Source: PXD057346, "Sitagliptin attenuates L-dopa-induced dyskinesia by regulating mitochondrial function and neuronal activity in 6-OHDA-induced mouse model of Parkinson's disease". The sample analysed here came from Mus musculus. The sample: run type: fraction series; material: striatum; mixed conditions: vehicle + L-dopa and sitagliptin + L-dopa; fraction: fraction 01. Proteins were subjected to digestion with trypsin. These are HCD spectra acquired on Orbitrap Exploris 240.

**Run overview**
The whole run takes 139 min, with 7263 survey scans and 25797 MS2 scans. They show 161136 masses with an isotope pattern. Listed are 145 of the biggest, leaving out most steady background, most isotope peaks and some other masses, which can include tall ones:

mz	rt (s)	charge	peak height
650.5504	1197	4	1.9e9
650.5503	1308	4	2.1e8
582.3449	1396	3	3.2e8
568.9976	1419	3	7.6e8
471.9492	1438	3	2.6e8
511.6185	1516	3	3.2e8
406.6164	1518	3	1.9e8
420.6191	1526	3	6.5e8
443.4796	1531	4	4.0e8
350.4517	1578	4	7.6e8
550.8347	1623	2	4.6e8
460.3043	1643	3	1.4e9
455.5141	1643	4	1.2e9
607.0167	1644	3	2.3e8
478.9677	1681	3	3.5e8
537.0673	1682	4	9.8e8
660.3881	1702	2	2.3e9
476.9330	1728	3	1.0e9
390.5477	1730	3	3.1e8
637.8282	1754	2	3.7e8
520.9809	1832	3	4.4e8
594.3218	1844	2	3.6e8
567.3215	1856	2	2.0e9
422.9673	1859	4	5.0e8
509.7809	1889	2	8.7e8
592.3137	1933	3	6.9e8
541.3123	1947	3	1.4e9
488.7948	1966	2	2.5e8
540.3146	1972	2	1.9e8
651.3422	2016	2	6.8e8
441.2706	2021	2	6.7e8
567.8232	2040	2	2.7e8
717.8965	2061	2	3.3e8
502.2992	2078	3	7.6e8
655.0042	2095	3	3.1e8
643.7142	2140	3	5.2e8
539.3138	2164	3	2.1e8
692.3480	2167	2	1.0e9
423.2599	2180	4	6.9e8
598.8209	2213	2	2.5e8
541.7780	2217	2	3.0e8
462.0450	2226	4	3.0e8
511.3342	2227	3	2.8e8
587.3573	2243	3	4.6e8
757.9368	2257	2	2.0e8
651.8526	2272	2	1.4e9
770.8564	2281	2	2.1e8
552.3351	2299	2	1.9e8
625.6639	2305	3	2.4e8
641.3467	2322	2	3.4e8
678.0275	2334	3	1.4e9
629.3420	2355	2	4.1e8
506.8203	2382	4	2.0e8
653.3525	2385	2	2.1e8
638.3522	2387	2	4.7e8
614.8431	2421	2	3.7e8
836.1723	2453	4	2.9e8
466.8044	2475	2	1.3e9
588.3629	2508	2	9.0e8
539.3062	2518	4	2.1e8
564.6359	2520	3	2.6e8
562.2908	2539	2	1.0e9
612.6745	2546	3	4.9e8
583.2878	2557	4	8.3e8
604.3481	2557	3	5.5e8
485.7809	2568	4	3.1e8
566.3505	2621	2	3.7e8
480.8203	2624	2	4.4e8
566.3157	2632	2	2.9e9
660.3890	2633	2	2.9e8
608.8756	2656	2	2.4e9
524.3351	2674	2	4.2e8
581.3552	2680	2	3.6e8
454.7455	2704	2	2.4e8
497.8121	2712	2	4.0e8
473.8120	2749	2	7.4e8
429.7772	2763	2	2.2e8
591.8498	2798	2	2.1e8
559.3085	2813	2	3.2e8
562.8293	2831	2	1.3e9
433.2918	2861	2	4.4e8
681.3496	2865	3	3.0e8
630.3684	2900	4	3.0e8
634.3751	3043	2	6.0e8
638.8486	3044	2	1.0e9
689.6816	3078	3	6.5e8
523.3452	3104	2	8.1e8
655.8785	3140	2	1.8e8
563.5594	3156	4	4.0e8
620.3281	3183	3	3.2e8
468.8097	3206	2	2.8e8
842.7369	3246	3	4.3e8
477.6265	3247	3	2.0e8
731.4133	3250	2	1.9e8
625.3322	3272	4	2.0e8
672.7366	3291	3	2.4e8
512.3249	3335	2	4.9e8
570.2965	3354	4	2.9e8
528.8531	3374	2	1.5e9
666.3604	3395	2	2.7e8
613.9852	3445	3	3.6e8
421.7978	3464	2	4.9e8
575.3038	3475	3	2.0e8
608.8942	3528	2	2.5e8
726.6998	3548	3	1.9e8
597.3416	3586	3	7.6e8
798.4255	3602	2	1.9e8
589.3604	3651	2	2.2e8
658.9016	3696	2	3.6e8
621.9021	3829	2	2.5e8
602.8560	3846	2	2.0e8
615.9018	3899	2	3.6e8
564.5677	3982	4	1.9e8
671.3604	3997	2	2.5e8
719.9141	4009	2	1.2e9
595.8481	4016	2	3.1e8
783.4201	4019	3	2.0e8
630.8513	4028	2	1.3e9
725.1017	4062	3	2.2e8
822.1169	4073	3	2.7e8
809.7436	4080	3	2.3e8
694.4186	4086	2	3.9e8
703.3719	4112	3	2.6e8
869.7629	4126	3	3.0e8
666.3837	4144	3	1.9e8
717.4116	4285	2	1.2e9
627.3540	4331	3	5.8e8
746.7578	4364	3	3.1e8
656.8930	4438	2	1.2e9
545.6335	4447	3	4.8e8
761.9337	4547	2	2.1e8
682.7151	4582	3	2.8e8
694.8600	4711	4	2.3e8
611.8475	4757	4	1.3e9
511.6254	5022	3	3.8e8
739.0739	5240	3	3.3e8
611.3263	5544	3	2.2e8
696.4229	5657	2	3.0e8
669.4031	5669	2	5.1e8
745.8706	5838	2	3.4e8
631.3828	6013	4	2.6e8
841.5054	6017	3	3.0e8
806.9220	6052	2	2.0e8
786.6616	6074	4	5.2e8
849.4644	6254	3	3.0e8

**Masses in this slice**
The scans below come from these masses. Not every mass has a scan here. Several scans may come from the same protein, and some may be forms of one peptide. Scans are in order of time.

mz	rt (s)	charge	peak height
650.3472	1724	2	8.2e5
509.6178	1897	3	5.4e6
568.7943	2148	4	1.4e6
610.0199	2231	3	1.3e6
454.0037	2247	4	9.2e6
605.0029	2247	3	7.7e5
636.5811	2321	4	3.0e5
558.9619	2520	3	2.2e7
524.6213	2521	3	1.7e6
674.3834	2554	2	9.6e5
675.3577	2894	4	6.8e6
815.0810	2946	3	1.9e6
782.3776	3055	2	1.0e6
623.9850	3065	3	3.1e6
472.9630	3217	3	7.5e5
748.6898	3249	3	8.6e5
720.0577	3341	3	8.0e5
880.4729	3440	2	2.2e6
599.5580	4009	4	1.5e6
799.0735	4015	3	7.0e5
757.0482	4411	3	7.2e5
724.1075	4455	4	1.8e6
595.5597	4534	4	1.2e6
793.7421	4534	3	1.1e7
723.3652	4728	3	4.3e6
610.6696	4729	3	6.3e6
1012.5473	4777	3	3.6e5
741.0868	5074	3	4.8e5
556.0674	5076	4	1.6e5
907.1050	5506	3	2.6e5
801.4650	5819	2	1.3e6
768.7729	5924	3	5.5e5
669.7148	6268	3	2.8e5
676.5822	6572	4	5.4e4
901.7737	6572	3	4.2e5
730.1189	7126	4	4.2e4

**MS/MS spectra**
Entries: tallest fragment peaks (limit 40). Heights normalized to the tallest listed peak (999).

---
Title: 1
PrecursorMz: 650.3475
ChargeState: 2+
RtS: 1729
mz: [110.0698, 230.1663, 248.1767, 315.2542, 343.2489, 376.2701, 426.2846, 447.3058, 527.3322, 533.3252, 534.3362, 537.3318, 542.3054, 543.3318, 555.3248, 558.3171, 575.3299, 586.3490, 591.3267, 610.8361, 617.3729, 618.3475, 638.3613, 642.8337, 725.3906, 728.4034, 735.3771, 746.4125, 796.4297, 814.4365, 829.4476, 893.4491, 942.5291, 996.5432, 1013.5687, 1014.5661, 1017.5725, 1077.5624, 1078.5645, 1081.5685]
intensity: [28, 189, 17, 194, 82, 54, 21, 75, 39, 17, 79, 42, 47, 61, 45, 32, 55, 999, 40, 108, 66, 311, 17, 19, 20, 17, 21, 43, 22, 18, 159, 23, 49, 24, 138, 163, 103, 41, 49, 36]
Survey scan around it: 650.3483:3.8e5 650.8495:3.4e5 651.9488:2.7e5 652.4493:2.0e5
Fragment matches:
y1+ 376.2701
y2+ 447.3058
y3+ 534.3362
b1+ 343.2489
a1+ 315.2542
a3+ 591.3267
Top candidate: (tmt)-IM(ox)EM(ox)SAK(tmt)
Probability: 0.90
Next best: n/a
From: 4-trimethylaminobutyraldehyde dehydrogenase (Aldh9a1, Q9JLJ2)

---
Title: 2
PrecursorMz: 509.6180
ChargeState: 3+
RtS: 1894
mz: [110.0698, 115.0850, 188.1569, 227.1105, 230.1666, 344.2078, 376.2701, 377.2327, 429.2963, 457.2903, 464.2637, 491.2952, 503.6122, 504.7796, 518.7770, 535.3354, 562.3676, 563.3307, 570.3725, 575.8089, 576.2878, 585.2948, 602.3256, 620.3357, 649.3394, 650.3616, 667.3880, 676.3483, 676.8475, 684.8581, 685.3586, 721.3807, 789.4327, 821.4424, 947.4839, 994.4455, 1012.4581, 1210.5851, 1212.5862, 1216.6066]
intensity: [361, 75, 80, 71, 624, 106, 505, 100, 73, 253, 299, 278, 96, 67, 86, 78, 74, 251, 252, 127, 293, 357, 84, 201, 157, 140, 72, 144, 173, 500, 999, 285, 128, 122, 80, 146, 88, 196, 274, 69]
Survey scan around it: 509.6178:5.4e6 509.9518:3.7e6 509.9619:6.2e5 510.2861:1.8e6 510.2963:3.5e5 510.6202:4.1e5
Fragment matches:
y1+ 376.2701
y2+ 491.2952
y3+ 620.3357
y4+ 721.3807
y8++ 575.8089
b1+ 377.2327
b2+ 464.2637
b3+ 563.3307
b4+ 650.3616
b7++ 518.7770
b8++ 576.2878
y3-H2O+ 602.3256
y6-NH3+ 947.4839
b5-NH3+ 789.4327
a3+ 535.3354
precursor-H2O+++ 503.6122
intact tag 230.1666
Top candidate: (tmt)-FSVSRTEDK(tmt)
Probability: 0.99
Next best: n/a
From: Serine/threonine-protein kinase WNK1 (Wnk1, P83741)

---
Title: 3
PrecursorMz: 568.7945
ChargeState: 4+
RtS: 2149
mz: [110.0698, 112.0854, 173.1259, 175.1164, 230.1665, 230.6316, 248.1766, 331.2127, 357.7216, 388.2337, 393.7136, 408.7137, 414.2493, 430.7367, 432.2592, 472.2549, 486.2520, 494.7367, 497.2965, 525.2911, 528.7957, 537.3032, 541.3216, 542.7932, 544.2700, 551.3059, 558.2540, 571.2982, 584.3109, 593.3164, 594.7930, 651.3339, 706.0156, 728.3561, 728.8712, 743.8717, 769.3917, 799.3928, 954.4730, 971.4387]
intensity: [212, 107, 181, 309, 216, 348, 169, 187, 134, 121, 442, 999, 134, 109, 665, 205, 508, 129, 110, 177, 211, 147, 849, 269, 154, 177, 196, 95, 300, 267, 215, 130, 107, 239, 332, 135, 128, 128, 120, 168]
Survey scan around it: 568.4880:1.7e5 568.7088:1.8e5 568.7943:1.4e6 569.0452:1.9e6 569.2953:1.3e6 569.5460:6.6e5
Fragment matches:
y1+ 175.1164
y3++ 230.6316
y7++ 408.7137
y9++ 494.7367
y10++ 544.2700
y11++ 594.7930
y12++ 651.3339
y14++ 743.8717
b5++ 393.7136
b7++ 486.2520
b8++ 542.7932
b9++ 593.3164
b12++ 728.8712
y4-NH3+ 558.2540
y6-NH3+ 728.3561
y7-NH3+ 799.3928
y9-NH3+ 971.4387
b5-NH3+ 769.3917
b7-NH3+ 954.4730
b9-H2O++ 584.3109
imm. R-NH3 112.0854
intact tag 230.1665
Top candidate: (tmt)-VREGDGQLTVGDAGLDRER
Probability: 0.90
Next best: n/a
From: Protocadherin-8 (Pcdh8, Q7TSK3)

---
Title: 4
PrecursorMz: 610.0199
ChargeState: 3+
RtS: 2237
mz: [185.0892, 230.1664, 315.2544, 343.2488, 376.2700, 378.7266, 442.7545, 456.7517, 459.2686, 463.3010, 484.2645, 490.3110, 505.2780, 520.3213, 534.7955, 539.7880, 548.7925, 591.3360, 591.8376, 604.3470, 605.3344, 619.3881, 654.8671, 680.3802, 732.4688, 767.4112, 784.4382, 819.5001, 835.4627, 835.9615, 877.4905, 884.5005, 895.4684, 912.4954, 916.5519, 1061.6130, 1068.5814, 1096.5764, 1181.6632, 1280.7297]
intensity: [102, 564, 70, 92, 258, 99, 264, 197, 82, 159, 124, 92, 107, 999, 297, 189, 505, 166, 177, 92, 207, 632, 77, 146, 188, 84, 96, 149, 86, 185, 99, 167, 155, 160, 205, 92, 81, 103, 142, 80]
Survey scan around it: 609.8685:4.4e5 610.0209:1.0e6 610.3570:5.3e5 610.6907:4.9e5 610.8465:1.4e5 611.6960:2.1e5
Fragment matches:
y1+ 376.2700
y2+ 463.3010
y3+ 520.3213
y4+ 619.3881
y5+ 732.4688
y6+ 819.5001
y7+ 916.5519
b5+ 784.4382
b6+ 912.4954
b6++ 456.7517
b7++ 505.2780
b8+ 1096.5764
b8++ 548.7925
b9++ 605.3344
b10++ 654.8671
b2-NH3+ 484.2645
b4-NH3+ 680.3802
b5-NH3+ 767.4112
b6-NH3+ 895.4684
b8-H2O++ 539.7880
a6+ 884.5005
a8+ 1068.5814
precursor-NH3+++ 604.3470
internal PS 185.0892
intact tag 230.1664
Top candidate: (tmt)-DRPVSQPSLVGSK(tmt)
Probability: 0.99
Next best: n/a
From: Serine/threonine-protein kinase WNK1 (Wnk1, P83741)

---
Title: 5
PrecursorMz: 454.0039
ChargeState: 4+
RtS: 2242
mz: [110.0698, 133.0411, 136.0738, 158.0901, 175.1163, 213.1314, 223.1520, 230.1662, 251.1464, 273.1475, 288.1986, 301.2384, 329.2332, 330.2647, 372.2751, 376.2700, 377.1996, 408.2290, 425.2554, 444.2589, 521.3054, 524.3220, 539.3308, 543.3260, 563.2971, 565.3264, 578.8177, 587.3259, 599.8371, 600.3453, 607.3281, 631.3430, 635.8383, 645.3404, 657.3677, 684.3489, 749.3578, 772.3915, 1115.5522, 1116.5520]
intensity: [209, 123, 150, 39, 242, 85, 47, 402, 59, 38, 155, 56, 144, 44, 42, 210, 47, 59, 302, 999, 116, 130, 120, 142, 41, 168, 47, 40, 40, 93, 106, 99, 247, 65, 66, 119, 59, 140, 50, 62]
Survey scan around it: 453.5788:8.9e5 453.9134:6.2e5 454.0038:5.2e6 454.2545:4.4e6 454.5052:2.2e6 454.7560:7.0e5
Fragment matches:
y1+ 175.1163
y2+ 288.1986
y3+ 425.2554
y3++ 213.1314
y4+ 524.3220
y5+ 684.3489
y6++ 521.3054
y7++ 578.8177
y8++ 607.3281
y9++ 635.8383
b1+ 329.2332
b2+ 444.2589
b3+ 543.3260
b4+ 600.3453
b5+ 657.3677
b6+ 772.3915
b7++ 565.3264
b8++ 645.3404
y1-NH3+ 158.0901
y3-NH3+ 408.2290
a1+ 301.2384
internal HL-CO 223.1520
internal HL 251.1464
internal GGDK(tmt) 587.3259
imm. H 110.0698
imm. C(cam) 133.0411
intact tag 230.1662
Top candidate: (tmt)-VDVGGDK(tmt)C(cam)VHLR
Probability: 0.99
Next best: n/a
From: Cystatin-B (Cstb, Q62426)

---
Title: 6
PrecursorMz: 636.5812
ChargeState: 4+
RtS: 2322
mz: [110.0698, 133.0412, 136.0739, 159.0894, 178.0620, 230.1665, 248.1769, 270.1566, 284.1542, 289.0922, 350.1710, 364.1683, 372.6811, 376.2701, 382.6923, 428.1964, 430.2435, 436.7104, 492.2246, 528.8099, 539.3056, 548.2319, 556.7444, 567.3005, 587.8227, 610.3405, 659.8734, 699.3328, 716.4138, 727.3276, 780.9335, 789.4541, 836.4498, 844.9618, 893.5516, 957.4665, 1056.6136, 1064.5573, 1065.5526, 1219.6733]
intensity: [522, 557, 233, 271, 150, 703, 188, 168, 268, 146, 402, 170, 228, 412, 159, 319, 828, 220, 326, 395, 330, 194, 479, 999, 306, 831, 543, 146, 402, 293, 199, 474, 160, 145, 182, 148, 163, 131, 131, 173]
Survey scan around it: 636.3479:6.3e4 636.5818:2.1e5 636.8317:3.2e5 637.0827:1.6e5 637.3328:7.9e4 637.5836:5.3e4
Fragment matches:
y1+ 376.2701
y3+ 893.5516
y4+ 1056.6136
y4++ 528.8099
y5+ 1219.6733
y5++ 610.3405
y6++ 659.8734
y7++ 716.4138
y8++ 780.9335
y9++ 844.9618
b2+ 430.2435
b3+ 567.3005
b3++ 284.1542
b4+ 727.3276
b4++ 364.1683
b5++ 428.1964
b6++ 492.2246
b7++ 556.7444
y9-NH3++ 836.4498
b7-NH3++ 548.2319
a3+ 539.3056
a4+ 699.3328
internal C(cam)Q 289.0922
imm. H 110.0698
imm. C(cam) 133.0412
imm. Y 136.0739
intact tag 230.1665
Top candidate: (tmt)-AEHC(cam)QQELVYYC(cam)K(tmt)K(tmt)
Probability: 0.99
Next best: n/a
From: Contactin-associated protein-like 4 (Cntnap4, Q99P47)

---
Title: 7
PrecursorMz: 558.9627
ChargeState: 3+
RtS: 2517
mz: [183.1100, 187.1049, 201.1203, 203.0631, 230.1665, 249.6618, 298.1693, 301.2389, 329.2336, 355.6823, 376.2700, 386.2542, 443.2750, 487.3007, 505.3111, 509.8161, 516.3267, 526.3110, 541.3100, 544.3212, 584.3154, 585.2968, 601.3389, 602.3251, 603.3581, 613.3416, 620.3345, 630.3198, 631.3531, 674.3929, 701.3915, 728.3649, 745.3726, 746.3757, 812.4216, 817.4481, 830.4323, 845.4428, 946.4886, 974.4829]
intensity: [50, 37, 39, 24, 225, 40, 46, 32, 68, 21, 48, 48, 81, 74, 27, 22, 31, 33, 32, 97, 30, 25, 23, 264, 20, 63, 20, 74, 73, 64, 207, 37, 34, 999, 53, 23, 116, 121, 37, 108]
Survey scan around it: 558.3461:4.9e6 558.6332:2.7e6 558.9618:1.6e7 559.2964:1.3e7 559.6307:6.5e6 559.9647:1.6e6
Fragment matches:
y1+ 376.2700
y2+ 505.3111
y3+ 602.3251
y4+ 701.3915
y5+ 830.4323
b1+ 329.2336
b2+ 386.2542
b3+ 443.2750
b4+ 544.3212
b5+ 631.3531
b6+ 746.3757
b7+ 845.4428
b8+ 974.4829
y2-H2O+ 487.3007
y3-H2O+ 584.3154
y3-NH3+ 585.2968
y5-H2O+ 812.4216
b4-H2O+ 526.3110
b5-H2O+ 613.3416
b6-H2O+ 728.3649
a1+ 301.2389
a4+ 516.3267
a5+ 603.3581
a7+ 817.4481
a8+ 946.4886
internal SD 203.0631
intact tag 230.1665
Top candidate: (tmt)-VGGTSDVEVN(-nh3)EK(tmt)
Probability: 0.75
Next best: n/a
From: 60 kDa heat shock protein, mitochondrial (Hspd1, P63038), if the peptide is right

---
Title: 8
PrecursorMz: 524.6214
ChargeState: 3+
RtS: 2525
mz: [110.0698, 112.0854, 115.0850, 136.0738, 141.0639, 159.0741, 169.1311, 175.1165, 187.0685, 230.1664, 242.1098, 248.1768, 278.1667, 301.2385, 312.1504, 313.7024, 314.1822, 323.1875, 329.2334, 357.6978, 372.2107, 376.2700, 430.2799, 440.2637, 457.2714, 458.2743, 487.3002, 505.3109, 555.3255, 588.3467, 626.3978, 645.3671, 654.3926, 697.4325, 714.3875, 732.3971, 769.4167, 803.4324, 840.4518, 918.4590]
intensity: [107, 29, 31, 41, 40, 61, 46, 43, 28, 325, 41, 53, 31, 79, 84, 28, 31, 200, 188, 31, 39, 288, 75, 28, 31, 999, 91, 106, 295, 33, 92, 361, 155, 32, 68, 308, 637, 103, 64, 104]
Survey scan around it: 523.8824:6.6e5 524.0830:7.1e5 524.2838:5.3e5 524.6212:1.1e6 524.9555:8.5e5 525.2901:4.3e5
Fragment matches:
y1+ 376.2700
y2+ 505.3109
y3+ 588.3467
y4+ 645.3671
y4++ 323.1875
y5+ 732.3971
y6+ 803.4324
y7+ 918.4590
b1+ 329.2334
b2+ 458.2743
b3+ 555.3255
b4+ 654.3926
b5+ 769.4167
b6+ 840.4518
y2-H2O+ 487.3002
y4-H2O++ 314.1822
y5-H2O+ 714.3875
y5-H2O++ 357.6978
b2-H2O+ 440.2637
a1+ 301.2385
a2+ 430.2799
a4+ 626.3978
internal GT(-h2o) 141.0639
internal AS 159.0741
internal DA 187.0685
internal PVD 312.1504
intact tag 230.1664
Top candidate: (tmt)-VEPVDASGT(-h2o)EK(tmt)
Probability: 0.85
Next best: n/a
From: 4-trimethylaminobutyraldehyde dehydrogenase (Aldh9a1, Q9JLJ2)

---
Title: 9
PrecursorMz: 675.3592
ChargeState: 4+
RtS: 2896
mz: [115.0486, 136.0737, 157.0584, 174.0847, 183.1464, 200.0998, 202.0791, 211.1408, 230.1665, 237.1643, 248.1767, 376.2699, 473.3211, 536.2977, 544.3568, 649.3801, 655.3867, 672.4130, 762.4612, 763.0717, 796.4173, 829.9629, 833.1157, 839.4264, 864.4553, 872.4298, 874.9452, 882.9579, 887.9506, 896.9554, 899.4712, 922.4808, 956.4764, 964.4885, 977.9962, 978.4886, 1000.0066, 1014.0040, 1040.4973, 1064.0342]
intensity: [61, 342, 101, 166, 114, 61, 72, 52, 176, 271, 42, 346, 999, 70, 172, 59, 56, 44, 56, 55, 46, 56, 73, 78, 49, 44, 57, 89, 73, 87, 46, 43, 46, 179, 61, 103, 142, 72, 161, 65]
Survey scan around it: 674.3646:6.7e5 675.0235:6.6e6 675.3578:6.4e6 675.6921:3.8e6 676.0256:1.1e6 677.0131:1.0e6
Fragment matches:
y1+ 376.2699
y2+ 473.3211
y2++ 237.1643
y3+ 544.3568
y4+ 672.4130
y13++ 829.9629
y18+++ 763.0717
y20+++ 833.1157
b2+ 202.0791
b9+ 1040.4973
b16++ 896.9554
b17++ 978.4886
b18++ 1014.0040
y4-NH3+ 655.3867
b16-H2O++ 887.9506
a2+ 174.0847
internal PL-CO 183.1464
internal AQ 200.0998
internal PL 211.1408
imm. Y 136.0737
intact tag 230.1665
Top candidate: NSPLPYRPDSRPLTPTYAQAPK(tmt)
Probability: 0.90
Next best: n/a
From: Actin-binding LIM protein 1 (Ablim1, Q8K4G5)

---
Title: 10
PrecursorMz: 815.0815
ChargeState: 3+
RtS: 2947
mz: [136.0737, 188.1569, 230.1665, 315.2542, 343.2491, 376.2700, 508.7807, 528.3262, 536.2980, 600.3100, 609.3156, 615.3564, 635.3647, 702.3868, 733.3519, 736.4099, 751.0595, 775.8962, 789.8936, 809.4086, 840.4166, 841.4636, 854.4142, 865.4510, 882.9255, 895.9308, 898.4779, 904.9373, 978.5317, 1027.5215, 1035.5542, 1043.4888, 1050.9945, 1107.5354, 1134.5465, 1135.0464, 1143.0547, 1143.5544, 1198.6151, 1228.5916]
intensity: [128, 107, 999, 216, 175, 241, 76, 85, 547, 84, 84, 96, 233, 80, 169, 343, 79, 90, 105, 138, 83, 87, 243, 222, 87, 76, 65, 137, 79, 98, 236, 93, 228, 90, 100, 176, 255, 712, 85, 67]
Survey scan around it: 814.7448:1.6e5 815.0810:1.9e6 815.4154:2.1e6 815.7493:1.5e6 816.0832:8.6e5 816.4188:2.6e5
Fragment matches:
y1+ 376.2700
y2+ 536.2980
y3+ 635.3647
y4+ 736.4099
y5+ 865.4510
y6+ 978.5317
y7+ 1035.5542
y8+ 1198.6151
y18++ 1050.9945
b1+ 343.2491
b4+ 528.3262
b5+ 615.3564
b6+ 702.3868
b13++ 733.3519
b14++ 789.8936
b15++ 854.4142
b16++ 904.9373
b7-NH3+ 841.4636
b8-NH3+ 898.4779
b9-NH3+ 1027.5215
b11-NH3+ 1228.5916
b16-H2O++ 895.9308
a1+ 315.2542
precursor-NH3+++ 809.4086
imm. Y 136.0737
intact tag 230.1665
Top candidate: (tmt)-IGGASSRGENSYGLETVC(cam)K(tmt)
Probability: 0.99
Next best: n/a
From: Phosphatidylinositol-3,5-bisphosphate 3-phosphatase MTMR2 (Mtmr2, Q9Z2D1)

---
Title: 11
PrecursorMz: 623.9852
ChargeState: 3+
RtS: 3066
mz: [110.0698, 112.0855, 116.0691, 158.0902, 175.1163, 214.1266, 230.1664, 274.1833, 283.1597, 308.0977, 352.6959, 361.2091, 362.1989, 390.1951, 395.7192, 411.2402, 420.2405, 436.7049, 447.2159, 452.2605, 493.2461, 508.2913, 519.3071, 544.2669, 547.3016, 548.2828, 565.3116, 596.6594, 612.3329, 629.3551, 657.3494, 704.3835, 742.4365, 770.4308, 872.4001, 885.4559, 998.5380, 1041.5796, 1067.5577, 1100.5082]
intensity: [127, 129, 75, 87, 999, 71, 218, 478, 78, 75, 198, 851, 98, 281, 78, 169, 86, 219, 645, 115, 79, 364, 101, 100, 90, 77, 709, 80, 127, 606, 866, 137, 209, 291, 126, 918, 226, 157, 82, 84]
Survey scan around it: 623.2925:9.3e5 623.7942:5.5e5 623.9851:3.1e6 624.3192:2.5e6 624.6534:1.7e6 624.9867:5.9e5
Fragment matches:
y1+ 175.1163
y2+ 274.1833
y3+ 411.2402
y4+ 508.2913
y5+ 565.3116
y5++ 283.1597
y6++ 361.2091
y7+ 872.4001
y7++ 436.7049
y8++ 493.2461
y9+ 1100.5082
b1+ 390.1951
b2+ 447.2159
b3+ 544.2669
b4+ 657.3494
b5+ 770.4308
b6+ 885.4559
b7+ 998.5380
y1-NH3+ 158.0902
y5-NH3+ 548.2828
y6-NH3+ 704.3835
y6-NH3++ 352.6959
a1+ 362.1989
a4+ 629.3551
a5+ 742.4365
internal RG 214.1266
internal C(triox)R 308.0977
imm. H 110.0698
imm. R-NH3 112.0855
intact tag 230.1664
Top candidate: (tmt)-C(cam)GPLIDLC(triox)RGPHVR
Probability: 0.90
Next best: n/a
From: Threonine--tRNA ligase 1, cytoplasmic (Tars1, Q9D0R2)

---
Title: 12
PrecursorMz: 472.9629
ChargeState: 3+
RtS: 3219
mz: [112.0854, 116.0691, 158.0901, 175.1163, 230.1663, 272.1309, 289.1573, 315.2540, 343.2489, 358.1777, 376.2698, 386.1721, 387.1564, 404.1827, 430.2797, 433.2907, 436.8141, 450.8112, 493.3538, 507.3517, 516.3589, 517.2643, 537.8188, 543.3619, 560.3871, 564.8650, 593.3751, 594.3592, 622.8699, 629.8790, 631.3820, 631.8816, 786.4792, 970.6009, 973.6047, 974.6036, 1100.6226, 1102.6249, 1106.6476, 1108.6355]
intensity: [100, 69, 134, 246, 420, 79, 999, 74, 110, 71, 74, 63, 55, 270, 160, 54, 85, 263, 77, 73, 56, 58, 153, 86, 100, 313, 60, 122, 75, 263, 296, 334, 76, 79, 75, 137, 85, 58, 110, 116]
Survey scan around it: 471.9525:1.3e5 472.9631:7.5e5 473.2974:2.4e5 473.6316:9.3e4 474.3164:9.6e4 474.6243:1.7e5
Fragment matches:
y1+ 175.1163
y3+ 289.1573
y4+ 404.1827
y5+ 517.2643
y8++ 537.8188
b1+ 343.2489
b2+ 430.2797
b3+ 543.3619
b4++ 450.8112
b5++ 507.3517
b6++ 564.8650
b7++ 593.3751
y1-NH3+ 158.0901
y3-NH3+ 272.1309
y4-H2O+ 386.1721
y4-NH3+ 387.1564
a1+ 315.2540
imm. R-NH3 112.0854
intact tag 230.1663
Top candidate: (tmt)-LSLK(tmt)LN(deam)GGR
Probability: 0.99
Next best: n/a
From: Small nuclear ribonucleoprotein G (Snrpg, P62309)

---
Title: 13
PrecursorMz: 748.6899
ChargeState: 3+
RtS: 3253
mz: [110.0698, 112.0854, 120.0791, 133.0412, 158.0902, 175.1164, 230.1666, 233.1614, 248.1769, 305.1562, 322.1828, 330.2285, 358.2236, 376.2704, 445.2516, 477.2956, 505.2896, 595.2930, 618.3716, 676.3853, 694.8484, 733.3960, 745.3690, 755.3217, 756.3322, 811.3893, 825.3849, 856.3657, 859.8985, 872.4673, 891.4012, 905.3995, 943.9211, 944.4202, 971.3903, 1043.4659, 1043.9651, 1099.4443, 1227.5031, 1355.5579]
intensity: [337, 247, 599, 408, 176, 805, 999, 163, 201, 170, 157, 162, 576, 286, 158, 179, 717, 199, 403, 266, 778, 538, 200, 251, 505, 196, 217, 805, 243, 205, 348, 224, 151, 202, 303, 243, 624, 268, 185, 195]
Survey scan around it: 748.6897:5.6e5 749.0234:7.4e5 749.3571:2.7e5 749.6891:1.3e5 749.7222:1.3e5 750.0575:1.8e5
Fragment matches:
y1+ 175.1164
y2+ 322.1828
y4+ 595.2930
y5+ 755.3217
y6+ 856.3657
y7+ 971.3903
y8+ 1099.4443
y9+ 1227.5031
y10+ 1355.5579
y11++ 756.3322
y14++ 943.9211
b1+ 358.2236
b2+ 505.2896
b3+ 618.3716
b4+ 733.3960
b5++ 445.2516
b9++ 694.8484
b10++ 745.3690
b11++ 825.3849
b12++ 905.3995
y1-NH3+ 158.0902
y2-NH3+ 305.1562
b5-NH3+ 872.4673
a1+ 330.2285
a2+ 477.2956
imm. R-NH3 112.0854
imm. F 120.0791
imm. C(cam) 133.0412
intact tag 230.1666
y14++ 13C 944.4202
Top candidate: (tmt)-QFIDRQQQDTC(cam)C(cam)LFR
Probability: 0.99
Next best: n/a
From: Sodium leak channel NALCN (Nalcn, Q8BXR5)

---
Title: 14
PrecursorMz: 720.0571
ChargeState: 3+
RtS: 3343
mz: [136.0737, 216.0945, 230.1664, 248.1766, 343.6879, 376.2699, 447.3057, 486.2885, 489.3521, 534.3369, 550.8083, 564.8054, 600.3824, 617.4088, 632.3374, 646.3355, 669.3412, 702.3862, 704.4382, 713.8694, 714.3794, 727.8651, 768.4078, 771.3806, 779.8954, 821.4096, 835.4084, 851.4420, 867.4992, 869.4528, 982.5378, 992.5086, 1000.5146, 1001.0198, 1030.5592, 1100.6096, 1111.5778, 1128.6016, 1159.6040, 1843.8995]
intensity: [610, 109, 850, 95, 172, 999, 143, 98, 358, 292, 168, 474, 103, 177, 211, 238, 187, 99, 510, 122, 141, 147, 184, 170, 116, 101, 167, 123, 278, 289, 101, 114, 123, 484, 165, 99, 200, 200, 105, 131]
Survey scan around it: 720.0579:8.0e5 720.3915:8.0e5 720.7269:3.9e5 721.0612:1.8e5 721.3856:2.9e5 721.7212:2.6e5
Fragment matches:
y1+ 376.2699
y2+ 489.3521
y3+ 617.4088
y4+ 704.4382
y5+ 867.4992
y6+ 1030.5592
y7+ 1159.6040
b4++ 343.6879
b8+ 1128.6016
b8++ 564.8054
b9++ 646.3355
b10++ 727.8651
b11++ 771.3806
b12++ 835.4084
y3-NH3+ 600.3824
b4-NH3+ 669.3412
b5-NH3+ 768.4078
b6-NH3+ 869.4528
b7-NH3+ 982.5378
b8-NH3+ 1111.5778
a8+ 1100.6096
precursor-NH3+++ 714.3794
internal SQ 216.0945
imm. Y 136.0737
intact tag 230.1664
Top candidate: (tmt)-ENGRVTIEYYSQLK(tmt)
Probability: 0.95
Next best: n/a
From: 4-trimethylaminobutyraldehyde dehydrogenase (Aldh9a1, Q9JLJ2)

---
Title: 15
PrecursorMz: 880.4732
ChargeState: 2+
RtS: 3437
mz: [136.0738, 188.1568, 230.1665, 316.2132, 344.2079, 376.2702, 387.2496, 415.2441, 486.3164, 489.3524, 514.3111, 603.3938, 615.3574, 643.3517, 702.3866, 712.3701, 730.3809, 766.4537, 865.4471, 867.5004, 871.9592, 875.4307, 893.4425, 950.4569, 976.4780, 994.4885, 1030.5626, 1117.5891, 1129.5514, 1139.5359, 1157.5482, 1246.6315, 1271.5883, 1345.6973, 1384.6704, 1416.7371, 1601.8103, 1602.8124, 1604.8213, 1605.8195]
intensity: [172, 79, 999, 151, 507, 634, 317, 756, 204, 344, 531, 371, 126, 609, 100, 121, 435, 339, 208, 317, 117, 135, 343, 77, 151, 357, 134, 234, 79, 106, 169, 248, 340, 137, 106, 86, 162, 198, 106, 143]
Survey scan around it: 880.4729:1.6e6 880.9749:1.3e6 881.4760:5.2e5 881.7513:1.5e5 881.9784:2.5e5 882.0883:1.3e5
Fragment matches:
y1+ 376.2702
y2+ 489.3524
y3+ 603.3938
y4+ 766.4537
y5+ 867.5004
y6+ 1030.5626
y7+ 1117.5891
y8+ 1246.6315
y9+ 1345.6973
y10+ 1416.7371
b1+ 344.2079
b2+ 415.2441
b3+ 514.3111
b4+ 643.3517
b5+ 730.3809
b6+ 893.4425
b7+ 994.4885
b8+ 1157.5482
b9+ 1271.5883
b10+ 1384.6704
b5-H2O+ 712.3701
b6-H2O+ 875.4307
b7-H2O+ 976.4780
b8-H2O+ 1139.5359
a1+ 316.2132
a2+ 387.2496
a3+ 486.3164
a4+ 615.3574
a5+ 702.3866
a6+ 865.4471
a8+ 1129.5514
precursor-NH3++ 871.9592
imm. Y 136.0738
intact tag 230.1665
Top candidate: (tmt)-NAVESYTYNIK(tmt)
Probability: 0.99
Next best: n/a
From: Heat shock-related 70 kDa protein 2 (Hspa2, P17156)

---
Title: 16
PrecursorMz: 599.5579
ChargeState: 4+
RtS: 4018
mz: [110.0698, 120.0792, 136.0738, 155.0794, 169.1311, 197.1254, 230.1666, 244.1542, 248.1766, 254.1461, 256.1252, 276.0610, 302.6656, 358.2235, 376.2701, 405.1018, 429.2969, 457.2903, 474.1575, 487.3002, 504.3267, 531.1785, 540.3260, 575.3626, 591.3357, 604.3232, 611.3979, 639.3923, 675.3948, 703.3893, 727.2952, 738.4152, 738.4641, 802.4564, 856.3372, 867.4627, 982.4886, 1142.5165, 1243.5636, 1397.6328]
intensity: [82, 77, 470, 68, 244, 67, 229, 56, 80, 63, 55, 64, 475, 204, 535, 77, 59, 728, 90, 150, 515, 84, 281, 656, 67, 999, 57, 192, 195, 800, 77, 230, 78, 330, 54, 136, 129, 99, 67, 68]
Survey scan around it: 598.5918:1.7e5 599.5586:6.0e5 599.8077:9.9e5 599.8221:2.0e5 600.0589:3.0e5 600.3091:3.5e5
Fragment matches:
y1+ 376.2701
y2+ 504.3267
y3+ 575.3626
y5+ 867.4627
y6+ 982.4886
y7+ 1142.5165
y8+ 1243.5636
y10+ 1397.6328
b1+ 358.2235
b2+ 457.2903
b3+ 604.3232
b4+ 703.3893
b5+ 802.4564
y2-NH3+ 487.3002
y2-NH3++ 244.1542
b3-CH4SO+ 540.3260
b4-CH4SO+ 639.3923
b5-CH4SO+ 738.4641
a2+ 429.2969
a4+ 675.3948
internal GP 155.0794
internal VP-CO 169.1311
internal VP 197.1254
internal PVG 254.1461
internal GPT 256.1252
internal C(cam)D 276.0610
internal C(cam)DE 405.1018
internal PTC(cam)D 474.1575
imm. Y 136.0738
intact tag 230.1666
Top candidate: (tmt)-QVM(ox)VVPVGPTC(cam)DEYAQK(tmt)
Probability: 0.99
Next best: n/a
From: Threonine--tRNA ligase 1, cytoplasmic (Tars1, Q9D0R2)

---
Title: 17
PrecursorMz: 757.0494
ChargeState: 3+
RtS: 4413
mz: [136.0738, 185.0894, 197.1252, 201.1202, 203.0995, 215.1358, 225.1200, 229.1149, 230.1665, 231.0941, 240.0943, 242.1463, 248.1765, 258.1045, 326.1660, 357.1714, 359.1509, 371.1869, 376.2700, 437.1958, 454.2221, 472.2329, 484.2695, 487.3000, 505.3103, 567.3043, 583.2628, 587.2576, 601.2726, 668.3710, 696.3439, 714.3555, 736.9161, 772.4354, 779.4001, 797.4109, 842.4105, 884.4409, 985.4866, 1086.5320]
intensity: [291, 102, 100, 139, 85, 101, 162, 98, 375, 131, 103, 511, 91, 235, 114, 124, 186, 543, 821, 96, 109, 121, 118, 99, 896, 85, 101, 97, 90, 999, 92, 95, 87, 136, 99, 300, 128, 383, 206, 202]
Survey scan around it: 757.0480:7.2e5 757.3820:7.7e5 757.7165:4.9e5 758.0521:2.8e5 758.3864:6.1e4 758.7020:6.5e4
Fragment matches:
y1+ 376.2700
y2+ 505.3103
y3+ 668.3710
y4+ 797.4109
y5+ 884.4409
y6+ 985.4866
y7+ 1086.5320
b2+ 242.1463
b3+ 371.1869
b4+ 484.2695
b6+ 714.3555
b7+ 842.4105
y2-H2O+ 487.3000
y4-H2O+ 779.4001
b2-NH3+ 225.1200
b5-H2O+ 567.3043
b6-H2O+ 696.3439
internal TT-H2O 185.0894
internal IT-H2O 197.1252
internal LD-CO 201.1202
internal TT 203.0995
internal IT 215.1358
internal LD 229.1149
internal TE 231.0941
internal QE-H2O 240.0943
internal QE 258.1045
internal QLD 357.1714
internal TEQ 359.1509
internal QEIT 472.2329
imm. Y 136.0738
intact tag 230.1665
Top candidate: IQEITEQLDITTSEYEK(tmt)
Probability: 0.99
Next best: n/a
From: 60 kDa heat shock protein, mitochondrial (Hspd1, P63038)

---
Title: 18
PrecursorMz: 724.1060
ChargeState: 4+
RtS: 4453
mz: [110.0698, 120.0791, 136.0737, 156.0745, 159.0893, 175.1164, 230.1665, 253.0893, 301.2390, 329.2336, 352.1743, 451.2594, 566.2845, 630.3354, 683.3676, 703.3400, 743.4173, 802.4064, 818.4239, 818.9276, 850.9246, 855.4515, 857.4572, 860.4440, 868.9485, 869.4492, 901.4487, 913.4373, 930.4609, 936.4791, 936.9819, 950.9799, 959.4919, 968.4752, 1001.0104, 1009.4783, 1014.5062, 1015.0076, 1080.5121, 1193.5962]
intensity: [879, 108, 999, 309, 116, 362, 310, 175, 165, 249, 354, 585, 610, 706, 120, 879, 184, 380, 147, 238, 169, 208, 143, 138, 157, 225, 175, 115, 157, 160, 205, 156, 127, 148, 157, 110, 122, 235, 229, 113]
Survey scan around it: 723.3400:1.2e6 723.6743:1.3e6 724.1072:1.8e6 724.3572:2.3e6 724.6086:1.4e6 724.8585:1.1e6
Fragment matches:
y1+ 175.1164
y3+ 451.2594
y4+ 566.2845
y5+ 703.3400
y5++ 352.1743
y6+ 802.4064
y7+ 930.4609
b1+ 329.2336
b3+ 630.3354
b4+ 743.4173
b5+ 857.4572
y7-NH3+ 913.4373
a1+ 301.2390
internal HD 253.0893
imm. H 110.0698
imm. Y 136.0737
imm. W 159.0893
intact tag 230.1665
Top candidate: (tmt)-VWDLNM(ox)EARPIETYQVHDYLR
Probability: 0.99
Next best: n/a
From: Serine/threonine-protein phosphatase 2A 55 kDa regulatory subunit B gamma isoform (Ppp2r2c, Q8BG02)

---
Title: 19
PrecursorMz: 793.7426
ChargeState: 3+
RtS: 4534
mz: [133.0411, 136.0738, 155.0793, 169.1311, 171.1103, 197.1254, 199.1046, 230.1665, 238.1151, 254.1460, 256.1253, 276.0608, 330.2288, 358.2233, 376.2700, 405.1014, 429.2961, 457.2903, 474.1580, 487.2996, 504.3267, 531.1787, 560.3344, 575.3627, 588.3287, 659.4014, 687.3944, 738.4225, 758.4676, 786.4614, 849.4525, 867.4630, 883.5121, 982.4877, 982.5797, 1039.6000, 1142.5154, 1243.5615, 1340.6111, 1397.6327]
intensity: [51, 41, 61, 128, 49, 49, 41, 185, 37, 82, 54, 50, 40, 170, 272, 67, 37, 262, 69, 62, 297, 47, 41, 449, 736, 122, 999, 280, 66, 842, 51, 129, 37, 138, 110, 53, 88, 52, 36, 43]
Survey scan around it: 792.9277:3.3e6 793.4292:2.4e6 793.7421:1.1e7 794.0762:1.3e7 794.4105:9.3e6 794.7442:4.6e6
Compared with scan 16, this peptide measures about 16.00 Da lighter. The peaks in common include scan 16's y1+, y2+, y3+, y5+, y6+, y7+, y8+ and y10+. Shifted by that mass: scan 16's b3+ to 588.3287, b4+ to 687.3944, b5+ to 786.4614.
Fragment matches:
y1+ 376.2700
y2+ 504.3267
y3+ 575.3627
y4+ 738.4225
y5+ 867.4630
y6+ 982.4877
y7+ 1142.5154
y8+ 1243.5615
y9+ 1340.6111
y10+ 1397.6327
b1+ 358.2233
b2+ 457.2903
b3+ 588.3287
b4+ 687.3944
b5+ 786.4614
b6+ 883.5121
b7+ 982.5797
b8+ 1039.6000
y2-NH3+ 487.2996
y5-H2O+ 849.4525
a1+ 330.2288
a2+ 429.2961
a3+ 560.3344
a4+ 659.4014
a5+ 758.4676
internal GP 155.0793
internal VP-CO 169.1311
internal PT-CO 171.1103
internal VP 197.1254
internal PT 199.1046
internal GPT-H2O 238.1151
internal PVG 254.1460
internal GPT 256.1253
internal C(cam)D 276.0608
internal C(cam)DE 405.1014
internal PTC(cam)D 474.1580
imm. C(cam) 133.0411
imm. Y 136.0738
intact tag 230.1665
Top candidate: (tmt)-QVMVVPVGPTC(cam)DEYAQK(tmt)
Probability: 0.99
Next best: n/a
From: Threonine--tRNA ligase 1, cytoplasmic (Tars1, Q9D0R2)

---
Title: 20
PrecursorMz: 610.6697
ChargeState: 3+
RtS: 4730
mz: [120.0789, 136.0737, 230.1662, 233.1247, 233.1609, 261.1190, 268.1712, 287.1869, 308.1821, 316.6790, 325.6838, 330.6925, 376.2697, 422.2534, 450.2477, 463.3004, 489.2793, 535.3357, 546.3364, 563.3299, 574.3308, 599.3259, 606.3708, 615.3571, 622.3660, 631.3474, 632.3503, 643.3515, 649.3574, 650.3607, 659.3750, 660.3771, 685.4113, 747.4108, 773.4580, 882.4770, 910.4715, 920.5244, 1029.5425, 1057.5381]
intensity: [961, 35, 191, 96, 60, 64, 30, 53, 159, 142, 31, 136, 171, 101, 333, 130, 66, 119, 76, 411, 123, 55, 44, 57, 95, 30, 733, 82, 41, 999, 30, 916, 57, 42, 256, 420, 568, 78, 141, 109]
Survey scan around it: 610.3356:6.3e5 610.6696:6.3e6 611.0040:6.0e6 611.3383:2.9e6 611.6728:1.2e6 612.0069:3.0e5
Fragment matches:
y1+ 376.2697
y2+ 463.3004
y3+ 546.3364
y4+ 660.3771
y4++ 330.6925
y5+ 773.4580
y6+ 920.5244
b1+ 287.1869
b2+ 450.2477
b3+ 563.3299
b4+ 650.3607
b5+ 747.4108
b6+ 910.4715
b7+ 1057.5381
y4-NH3+ 643.3515
b4-H2O+ 632.3503
a2+ 422.2534
a3+ 535.3357
a4+ 622.3660
a6+ 882.4770
a7+ 1029.5425
internal PY-CO 233.1247
internal PY 261.1190
imm. F 120.0789
imm. Y 136.0737
intact tag 230.1662
Top candidate: (tmt)-GYISPYFINT(-h2o)SK(tmt)
Probability: 0.90
Next best: n/a
From: 60 kDa heat shock protein, mitochondrial (Hspd1, P63038)

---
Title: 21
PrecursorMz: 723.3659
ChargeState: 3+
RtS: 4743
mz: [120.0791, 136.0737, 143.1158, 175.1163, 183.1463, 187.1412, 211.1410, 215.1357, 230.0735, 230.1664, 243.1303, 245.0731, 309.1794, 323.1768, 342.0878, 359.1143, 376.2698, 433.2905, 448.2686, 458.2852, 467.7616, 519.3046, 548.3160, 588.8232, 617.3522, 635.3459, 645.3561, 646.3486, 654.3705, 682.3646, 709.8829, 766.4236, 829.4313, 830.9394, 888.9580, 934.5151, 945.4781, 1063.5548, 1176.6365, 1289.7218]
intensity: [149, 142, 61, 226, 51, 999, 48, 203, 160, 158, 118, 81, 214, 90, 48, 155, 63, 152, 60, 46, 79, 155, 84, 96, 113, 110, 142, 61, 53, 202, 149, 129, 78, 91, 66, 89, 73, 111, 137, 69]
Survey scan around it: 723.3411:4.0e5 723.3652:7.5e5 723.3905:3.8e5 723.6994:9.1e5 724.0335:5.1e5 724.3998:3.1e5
Fragment matches:
y1+ 175.1163
b2+ 215.1357
a2+ 187.1412
imm. F 120.0791
Top candidate: TLNDELEIIEGM(ox)K(tmt)FDR
Probability: 0.25
Next best: n/a
From: 60 kDa heat shock protein, mitochondrial (Hspd1, P63038), if the peptide is right

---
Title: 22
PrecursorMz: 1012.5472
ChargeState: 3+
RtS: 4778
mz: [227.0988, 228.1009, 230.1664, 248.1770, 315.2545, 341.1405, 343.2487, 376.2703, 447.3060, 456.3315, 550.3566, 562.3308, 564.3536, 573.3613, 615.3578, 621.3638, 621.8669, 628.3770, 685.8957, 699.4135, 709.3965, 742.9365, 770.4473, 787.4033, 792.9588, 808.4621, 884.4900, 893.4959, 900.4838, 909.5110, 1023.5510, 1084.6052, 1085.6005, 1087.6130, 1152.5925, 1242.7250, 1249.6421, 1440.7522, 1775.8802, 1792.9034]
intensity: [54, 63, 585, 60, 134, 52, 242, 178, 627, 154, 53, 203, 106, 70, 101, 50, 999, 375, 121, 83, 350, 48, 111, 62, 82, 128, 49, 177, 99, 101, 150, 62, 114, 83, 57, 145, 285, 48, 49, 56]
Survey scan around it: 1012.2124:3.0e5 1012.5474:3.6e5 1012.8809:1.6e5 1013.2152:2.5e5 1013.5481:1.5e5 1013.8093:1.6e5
Fragment matches:
y1+ 376.2703
y2+ 447.3060
y3+ 562.3308
y4+ 709.3965
b1+ 343.2487
b2+ 456.3315
b4+ 628.3770
b5+ 699.4135
b6+ 770.4473
b7++ 564.3536
a1+ 315.2545
internal DAAK(tmt) 615.3578
intact tag 230.1664
Top candidate: (tmt)-LIGDAAK(tmt)NQVAM(ox)NPTNTIFDAK(tmt)
Probability: 0.90
Next best: n/a
From: Heat shock-related 70 kDa protein 2 (Hspa2, P17156)

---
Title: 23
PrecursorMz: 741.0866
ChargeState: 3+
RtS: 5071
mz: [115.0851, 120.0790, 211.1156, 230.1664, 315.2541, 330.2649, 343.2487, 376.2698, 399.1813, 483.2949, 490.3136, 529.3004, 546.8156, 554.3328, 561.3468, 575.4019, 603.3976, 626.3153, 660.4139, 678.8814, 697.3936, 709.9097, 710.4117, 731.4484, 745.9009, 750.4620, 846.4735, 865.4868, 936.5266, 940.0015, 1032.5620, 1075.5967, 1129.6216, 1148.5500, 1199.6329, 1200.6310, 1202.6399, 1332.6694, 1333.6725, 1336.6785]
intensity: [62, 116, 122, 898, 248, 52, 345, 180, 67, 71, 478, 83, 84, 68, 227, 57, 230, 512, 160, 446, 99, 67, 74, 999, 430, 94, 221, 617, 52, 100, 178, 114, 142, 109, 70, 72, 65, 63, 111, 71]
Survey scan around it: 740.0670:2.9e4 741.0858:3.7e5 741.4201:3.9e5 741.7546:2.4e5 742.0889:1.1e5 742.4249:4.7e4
Fragment matches:
y1+ 376.2698
y3+ 561.3468
y4+ 660.4139
y5+ 731.4484
y6+ 846.4735
y8+ 1032.5620
y9+ 1129.6216
y11++ 678.8814
y15++ 940.0015
b1+ 343.2487
b2+ 490.3136
b3+ 603.3976
b4+ 750.4620
b5+ 865.4868
b6+ 936.5266
b7++ 546.8156
b11++ 745.9009
b7-NH3+ 1075.5967
a1+ 315.2541
a3+ 575.4019
internal PSVN(deam) 399.1813
imm. F 120.0790
intact tag 230.1664
Top candidate: (tmt)-IFIFDARPSVN(deam)AVANK(tmt)
Probability: 0.99
Next best: n/a
From: Phosphatidylinositol-3,5-bisphosphate 3-phosphatase MTMR2 (Mtmr2, Q9Z2D1)

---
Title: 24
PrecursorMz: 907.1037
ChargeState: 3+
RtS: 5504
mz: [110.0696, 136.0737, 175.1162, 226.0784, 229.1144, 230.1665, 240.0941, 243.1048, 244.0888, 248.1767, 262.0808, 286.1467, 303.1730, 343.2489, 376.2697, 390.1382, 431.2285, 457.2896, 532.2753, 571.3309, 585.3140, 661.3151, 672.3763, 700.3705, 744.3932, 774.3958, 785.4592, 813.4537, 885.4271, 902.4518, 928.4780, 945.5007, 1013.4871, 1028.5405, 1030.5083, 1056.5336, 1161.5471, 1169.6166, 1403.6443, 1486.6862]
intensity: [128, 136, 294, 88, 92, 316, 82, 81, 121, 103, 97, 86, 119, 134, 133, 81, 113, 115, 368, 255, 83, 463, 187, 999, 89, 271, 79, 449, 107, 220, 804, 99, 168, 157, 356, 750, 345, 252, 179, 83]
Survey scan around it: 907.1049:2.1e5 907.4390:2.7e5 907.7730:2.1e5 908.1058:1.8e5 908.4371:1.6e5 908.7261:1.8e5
Fragment matches:
y1+ 175.1162
y2+ 303.1730
y3+ 431.2285
y4+ 532.2753
y5+ 661.3151
y6+ 774.3958
y7+ 902.4518
y8+ 1030.5083
y9+ 1161.5471
y11+ 1403.6443
b1+ 343.2489
b2+ 457.2896
b3+ 571.3309
b4+ 700.3705
b5+ 813.4537
b6+ 928.4780
b7+ 1056.5336
b8+ 1169.6166
y2-NH3+ 286.1467
y7-NH3+ 885.4271
y8-NH3+ 1013.4871
y12-CH4SO+ 1486.6862
a4+ 672.3763
a5+ 785.4592
a7+ 1028.5405
internal NE-H2O 226.0784
internal ID 229.1144
internal NQ 243.1048
internal NE 244.0888
internal M(ox)N 262.0808
internal M(ox)NQ 390.1382
intact tag 230.1665
Top candidate: (tmt)-INNEIDQLM(ox)NQMQQIETQQR
Probability: 0.99
Next best: n/a
From: Structural maintenance of chromosomes protein 3 (Smc3, Q9CW03)

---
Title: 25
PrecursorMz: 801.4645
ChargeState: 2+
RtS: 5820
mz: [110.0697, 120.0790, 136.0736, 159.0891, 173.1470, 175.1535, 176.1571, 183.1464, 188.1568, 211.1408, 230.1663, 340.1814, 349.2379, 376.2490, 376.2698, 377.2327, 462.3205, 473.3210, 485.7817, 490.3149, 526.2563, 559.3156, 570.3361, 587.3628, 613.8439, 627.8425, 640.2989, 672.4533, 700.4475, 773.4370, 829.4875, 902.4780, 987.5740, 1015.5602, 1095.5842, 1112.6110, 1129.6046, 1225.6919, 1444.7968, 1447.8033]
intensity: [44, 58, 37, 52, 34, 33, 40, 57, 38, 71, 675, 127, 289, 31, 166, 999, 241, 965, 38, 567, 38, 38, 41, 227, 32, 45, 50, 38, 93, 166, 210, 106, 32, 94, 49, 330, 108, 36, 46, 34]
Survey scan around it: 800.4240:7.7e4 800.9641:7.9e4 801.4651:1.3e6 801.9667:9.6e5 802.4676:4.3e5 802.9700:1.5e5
Fragment matches:
y1+ 376.2698
y2+ 473.3210
y3+ 587.3628
y4+ 773.4370
y5+ 902.4780
y6+ 1015.5602
y7+ 1112.6110
y8+ 1225.6919
b1+ 377.2327
b2+ 490.3149
b4+ 700.4475
b5+ 829.4875
b7+ 1129.6046
y3-NH3+ 570.3361
y7-NH3+ 1095.5842
a1+ 349.2379
a2+ 462.3205
a4+ 672.4533
internal IP-CO 183.1464
internal IP 211.1408
internal PLE 340.1814
internal PLEW 526.2563
internal PLEWN 640.2989
imm. F 120.0790
imm. W 159.0891
intact tag 230.1663
Top candidate: (tmt)-FIPLEWNPK(tmt)
Probability: 0.99
Next best: n/a
From: Contactin-associated protein-like 4 (Cntnap4, Q99P47)

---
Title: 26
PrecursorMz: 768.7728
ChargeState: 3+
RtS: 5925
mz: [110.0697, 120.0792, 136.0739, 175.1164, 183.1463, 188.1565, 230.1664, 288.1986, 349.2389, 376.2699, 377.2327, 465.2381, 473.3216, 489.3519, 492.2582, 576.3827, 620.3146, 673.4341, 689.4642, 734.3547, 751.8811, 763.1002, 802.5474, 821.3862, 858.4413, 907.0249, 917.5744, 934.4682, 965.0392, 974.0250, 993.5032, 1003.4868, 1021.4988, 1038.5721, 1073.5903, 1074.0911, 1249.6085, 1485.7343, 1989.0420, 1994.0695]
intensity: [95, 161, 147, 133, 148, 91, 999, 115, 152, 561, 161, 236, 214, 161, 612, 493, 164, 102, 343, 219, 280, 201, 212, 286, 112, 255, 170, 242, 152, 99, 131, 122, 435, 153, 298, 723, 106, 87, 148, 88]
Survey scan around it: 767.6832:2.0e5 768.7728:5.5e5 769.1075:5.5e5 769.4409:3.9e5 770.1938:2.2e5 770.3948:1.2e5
Fragment matches:
y1+ 376.2699
y2+ 489.3519
y3+ 576.3827
y4+ 689.4642
y5+ 802.5474
y6+ 917.5744
y14++ 907.0249
b1+ 377.2327
b2+ 492.2582
b3+ 620.3146
b4+ 734.3547
b5+ 821.3862
b6+ 934.4682
b7+ 1021.4988
b11++ 751.8811
b7-H2O+ 1003.4868
b11-NH3+ 1485.7343
a1+ 349.2389
a7+ 993.5032
precursor-NH3+++ 763.1002
imm. F 120.0792
intact tag 230.1664
Top candidate: (tmt)-FDQNSLSPIRDIISLK(tmt)
Probability: 0.99
Next best: n/a
From: Contactin-associated protein-like 4 (Cntnap4, Q99P47)

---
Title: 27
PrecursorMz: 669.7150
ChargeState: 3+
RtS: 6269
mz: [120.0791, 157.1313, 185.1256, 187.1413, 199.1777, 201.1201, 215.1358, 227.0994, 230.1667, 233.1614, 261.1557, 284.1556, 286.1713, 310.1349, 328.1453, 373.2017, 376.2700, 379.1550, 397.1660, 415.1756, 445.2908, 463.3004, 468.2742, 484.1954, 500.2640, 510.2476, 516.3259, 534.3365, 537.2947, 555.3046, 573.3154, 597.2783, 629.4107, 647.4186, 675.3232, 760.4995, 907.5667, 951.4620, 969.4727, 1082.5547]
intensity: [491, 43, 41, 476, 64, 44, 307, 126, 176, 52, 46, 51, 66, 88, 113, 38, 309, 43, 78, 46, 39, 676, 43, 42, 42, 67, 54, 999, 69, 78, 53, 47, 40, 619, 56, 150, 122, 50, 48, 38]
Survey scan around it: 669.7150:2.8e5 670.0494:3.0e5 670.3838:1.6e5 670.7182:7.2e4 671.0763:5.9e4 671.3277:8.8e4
Fragment matches: -
Top candidate: no reliable match

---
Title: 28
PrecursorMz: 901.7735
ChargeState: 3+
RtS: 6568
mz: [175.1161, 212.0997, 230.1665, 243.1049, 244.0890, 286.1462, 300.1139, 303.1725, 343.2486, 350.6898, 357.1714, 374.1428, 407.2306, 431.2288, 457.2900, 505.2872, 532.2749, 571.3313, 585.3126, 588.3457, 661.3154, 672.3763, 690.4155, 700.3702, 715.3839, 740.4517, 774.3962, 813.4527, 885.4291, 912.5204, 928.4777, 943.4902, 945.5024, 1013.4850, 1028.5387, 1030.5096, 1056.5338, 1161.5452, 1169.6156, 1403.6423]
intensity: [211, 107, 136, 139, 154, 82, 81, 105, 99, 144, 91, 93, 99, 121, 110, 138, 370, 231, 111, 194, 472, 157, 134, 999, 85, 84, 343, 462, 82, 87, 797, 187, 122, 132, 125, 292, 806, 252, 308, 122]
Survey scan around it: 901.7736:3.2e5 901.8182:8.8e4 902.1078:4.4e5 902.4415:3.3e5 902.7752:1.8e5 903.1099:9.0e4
Against scan 24, this peptide measures about 15.99 Da lighter. Shared peaks include scan 24's y2+, y3+, y4+, y5+, y6+, y8+, y9+ and y11+.
Fragment matches:
y1+ 175.1161
y2+ 303.1725
y3+ 431.2288
y4+ 532.2749
y5+ 661.3154
y6+ 774.3962
y8+ 1030.5096
y9+ 1161.5452
y11+ 1403.6423
b1+ 343.2486
b2+ 457.2900
b3+ 571.3313
b4+ 700.3702
b5+ 813.4527
b6+ 928.4777
b7+ 1056.5338
b8+ 1169.6156
y2-NH3+ 286.1462
y7-NH3+ 885.4291
y8-NH3+ 1013.4850
a4+ 672.3763
a7+ 1028.5387
internal NQ 243.1049
internal NE 244.0890
internal NEI 357.1714
internal MNQ 374.1428
intact tag 230.1665
Top candidate: (tmt)-INNEIDQLMNQMQQIETQQR
Probability: 0.99
Next best: n/a
From: Structural maintenance of chromosomes protein 3 (Smc3, Q9CW03)

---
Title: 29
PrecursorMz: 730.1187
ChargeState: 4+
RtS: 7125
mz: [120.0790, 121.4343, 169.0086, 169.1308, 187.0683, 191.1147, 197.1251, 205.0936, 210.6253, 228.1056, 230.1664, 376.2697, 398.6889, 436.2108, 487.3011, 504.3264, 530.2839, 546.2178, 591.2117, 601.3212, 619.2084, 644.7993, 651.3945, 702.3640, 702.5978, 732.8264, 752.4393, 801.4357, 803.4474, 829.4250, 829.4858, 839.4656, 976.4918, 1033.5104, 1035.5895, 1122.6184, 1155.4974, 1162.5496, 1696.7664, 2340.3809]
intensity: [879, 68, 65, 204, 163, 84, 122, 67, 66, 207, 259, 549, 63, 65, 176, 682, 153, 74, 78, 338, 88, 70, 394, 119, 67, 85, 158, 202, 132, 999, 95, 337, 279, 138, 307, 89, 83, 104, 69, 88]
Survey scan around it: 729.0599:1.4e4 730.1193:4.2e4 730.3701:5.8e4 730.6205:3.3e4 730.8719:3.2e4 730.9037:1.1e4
Fragment matches:
y1+ 376.2697
y2+ 504.3264
y3+ 651.3945
y4+ 752.4393
y5+ 839.4656
y7+ 1035.5895
y8+ 1122.6184
b2+ 530.2839
b3+ 601.3212
b5+ 829.4250
b6+ 976.4918
b7+ 1033.5104
b8+ 1162.5496
y2-NH3+ 487.3011
a5+ 801.4357
internal PV-CO 169.1308
internal GE 187.0683
internal PV 197.1251
internal FG 205.0936
imm. F 120.0790
intact tag 230.1664
Top candidate: (tmt)-NWAEVFGEGNMFAISPVSTFQK(tmt)
Probability: 0.99
Next best: n/a
From: Ubiquitin carboxyl-terminal hydrolase 24 (Usp24, B1AY13)

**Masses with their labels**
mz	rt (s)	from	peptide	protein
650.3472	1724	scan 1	(tmt)-IM(ox)EM(ox)SAK(tmt)	Aldh9a1
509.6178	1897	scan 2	(tmt)-FSVSRTEDK(tmt)	Wnk1
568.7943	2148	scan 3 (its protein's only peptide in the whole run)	(tmt)-VREGDGQLTVGDAGLDRER	Pcdh8 (rests on one peptide)
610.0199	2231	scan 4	(tmt)-DRPVSQPSLVGSK(tmt)	Wnk1
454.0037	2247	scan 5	(tmt)-VDVGGDK(tmt)C(cam)VHLR	Cstb
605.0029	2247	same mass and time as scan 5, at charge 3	(tmt)-VDVGGDK(tmt)C(cam)VHLR	Cstb
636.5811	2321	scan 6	(tmt)-AEHC(cam)QQELVYYC(cam)K(tmt)K(tmt)	Cntnap4
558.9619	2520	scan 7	(tmt)-VGGTSDVEVN(-nh3)EK(tmt) (uncertain)	Hspd1, if the peptide is right
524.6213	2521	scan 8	(tmt)-VEPVDASGT(-h2o)EK(tmt)	Aldh9a1
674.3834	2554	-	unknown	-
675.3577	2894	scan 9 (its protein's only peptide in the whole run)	NSPLPYRPDSRPLTPTYAQAPK(tmt)	Ablim1 (rests on one peptide)
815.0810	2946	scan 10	(tmt)-IGGASSRGENSYGLETVC(cam)K(tmt)	Mtmr2
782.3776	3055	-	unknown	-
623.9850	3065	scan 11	(tmt)-C(cam)GPLIDLC(triox)RGPHVR	Tars1
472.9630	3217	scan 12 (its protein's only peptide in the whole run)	(tmt)-LSLK(tmt)LN(deam)GGR	Snrpg (rests on one peptide)
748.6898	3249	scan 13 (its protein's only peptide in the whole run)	(tmt)-QFIDRQQQDTC(cam)C(cam)LFR	Nalcn (rests on one peptide)
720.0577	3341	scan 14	(tmt)-ENGRVTIEYYSQLK(tmt)	Aldh9a1
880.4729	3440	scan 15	(tmt)-NAVESYTYNIK(tmt)	Hspa2
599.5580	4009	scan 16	(tmt)-QVM(ox)VVPVGPTC(cam)DEYAQK(tmt)	Tars1
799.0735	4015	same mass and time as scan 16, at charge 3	(tmt)-QVM(ox)VVPVGPTC(cam)DEYAQK(tmt)	Tars1
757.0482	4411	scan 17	IQEITEQLDITTSEYEK(tmt)	Hspd1
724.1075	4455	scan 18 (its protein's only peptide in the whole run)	(tmt)-VWDLNM(ox)EARPIETYQVHDYLR	Ppp2r2c (rests on one peptide)
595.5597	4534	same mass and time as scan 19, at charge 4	(tmt)-QVMVVPVGPTC(cam)DEYAQK(tmt)	Tars1
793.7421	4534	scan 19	(tmt)-QVMVVPVGPTC(cam)DEYAQK(tmt)	Tars1
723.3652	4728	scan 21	TLNDELEIIEGM(ox)K(tmt)FDR (only a guess)	Hspd1, if the peptide is right
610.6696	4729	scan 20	(tmt)-GYISPYFINT(-h2o)SK(tmt)	Hspd1
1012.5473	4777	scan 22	(tmt)-LIGDAAK(tmt)NQVAM(ox)NPTNTIFDAK(tmt)	Hspa2
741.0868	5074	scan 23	(tmt)-IFIFDARPSVN(deam)AVANK(tmt)	Mtmr2
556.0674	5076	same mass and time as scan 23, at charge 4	(tmt)-IFIFDARPSVN(deam)AVANK(tmt)	Mtmr2
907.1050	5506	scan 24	(tmt)-INNEIDQLM(ox)NQMQQIETQQR	Smc3
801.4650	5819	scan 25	(tmt)-FIPLEWNPK(tmt)	Cntnap4
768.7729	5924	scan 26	(tmt)-FDQNSLSPIRDIISLK(tmt)	Cntnap4
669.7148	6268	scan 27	unknown	-
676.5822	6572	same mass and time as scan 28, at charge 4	(tmt)-INNEIDQLMNQMQQIETQQR	Smc3
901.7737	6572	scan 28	(tmt)-INNEIDQLMNQMQQIETQQR	Smc3
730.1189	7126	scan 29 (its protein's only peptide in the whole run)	(tmt)-NWAEVFGEGNMFAISPVSTFQK(tmt)	Usp24 (rests on one peptide)

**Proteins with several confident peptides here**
- Scans 1, 8 and 14: 3 peptides of 4-trimethylaminobutyraldehyde dehydrogenase (Aldh9a1, Q9JLJ2). These scans cover residues 20-30, 240-246 and 468-481 of its 494 residues.
- Scans 2 and 4: 2 peptides of Serine/threonine-protein kinase WNK1 (Wnk1, P83741). These scans cover residues 161-173 and 1953-1961 of its 2377 residues.
- Scans 6, 25 and 26: 3 peptides of Contactin-associated protein-like 4 (Cntnap4, Q99P47). These scans cover residues 159-167, 198-213 and 675-688 of its 1310 residues.
- Scans 10 and 23: 2 peptides of Phosphatidylinositol-3,5-bisphosphate 3-phosphatase MTMR2 (Mtmr2, Q9Z2D1). These scans cover residues 138-156 and 316-331 of its 643 residues.
- Scans 11, 16 and 19: 2 peptides of Threonine--tRNA ligase 1, cytoplasmic (Tars1, Q9D0R2). These scans cover residues 253-266 and 619-635 of its 722 residues.
- Scans 15 and 22: 2 peptides of Heat shock-related 70 kDa protein 2 (Hspa2, P17156). These scans cover residues 51-72 and 543-553 of its 633 residues.
- Scans 17 and 20: 2 peptides of 60 kDa heat shock protein, mitochondrial (Hspd1, P63038). These scans cover residues 222-233 and 371-387 of its 573 residues. Scans 7 and 21 may belong here too.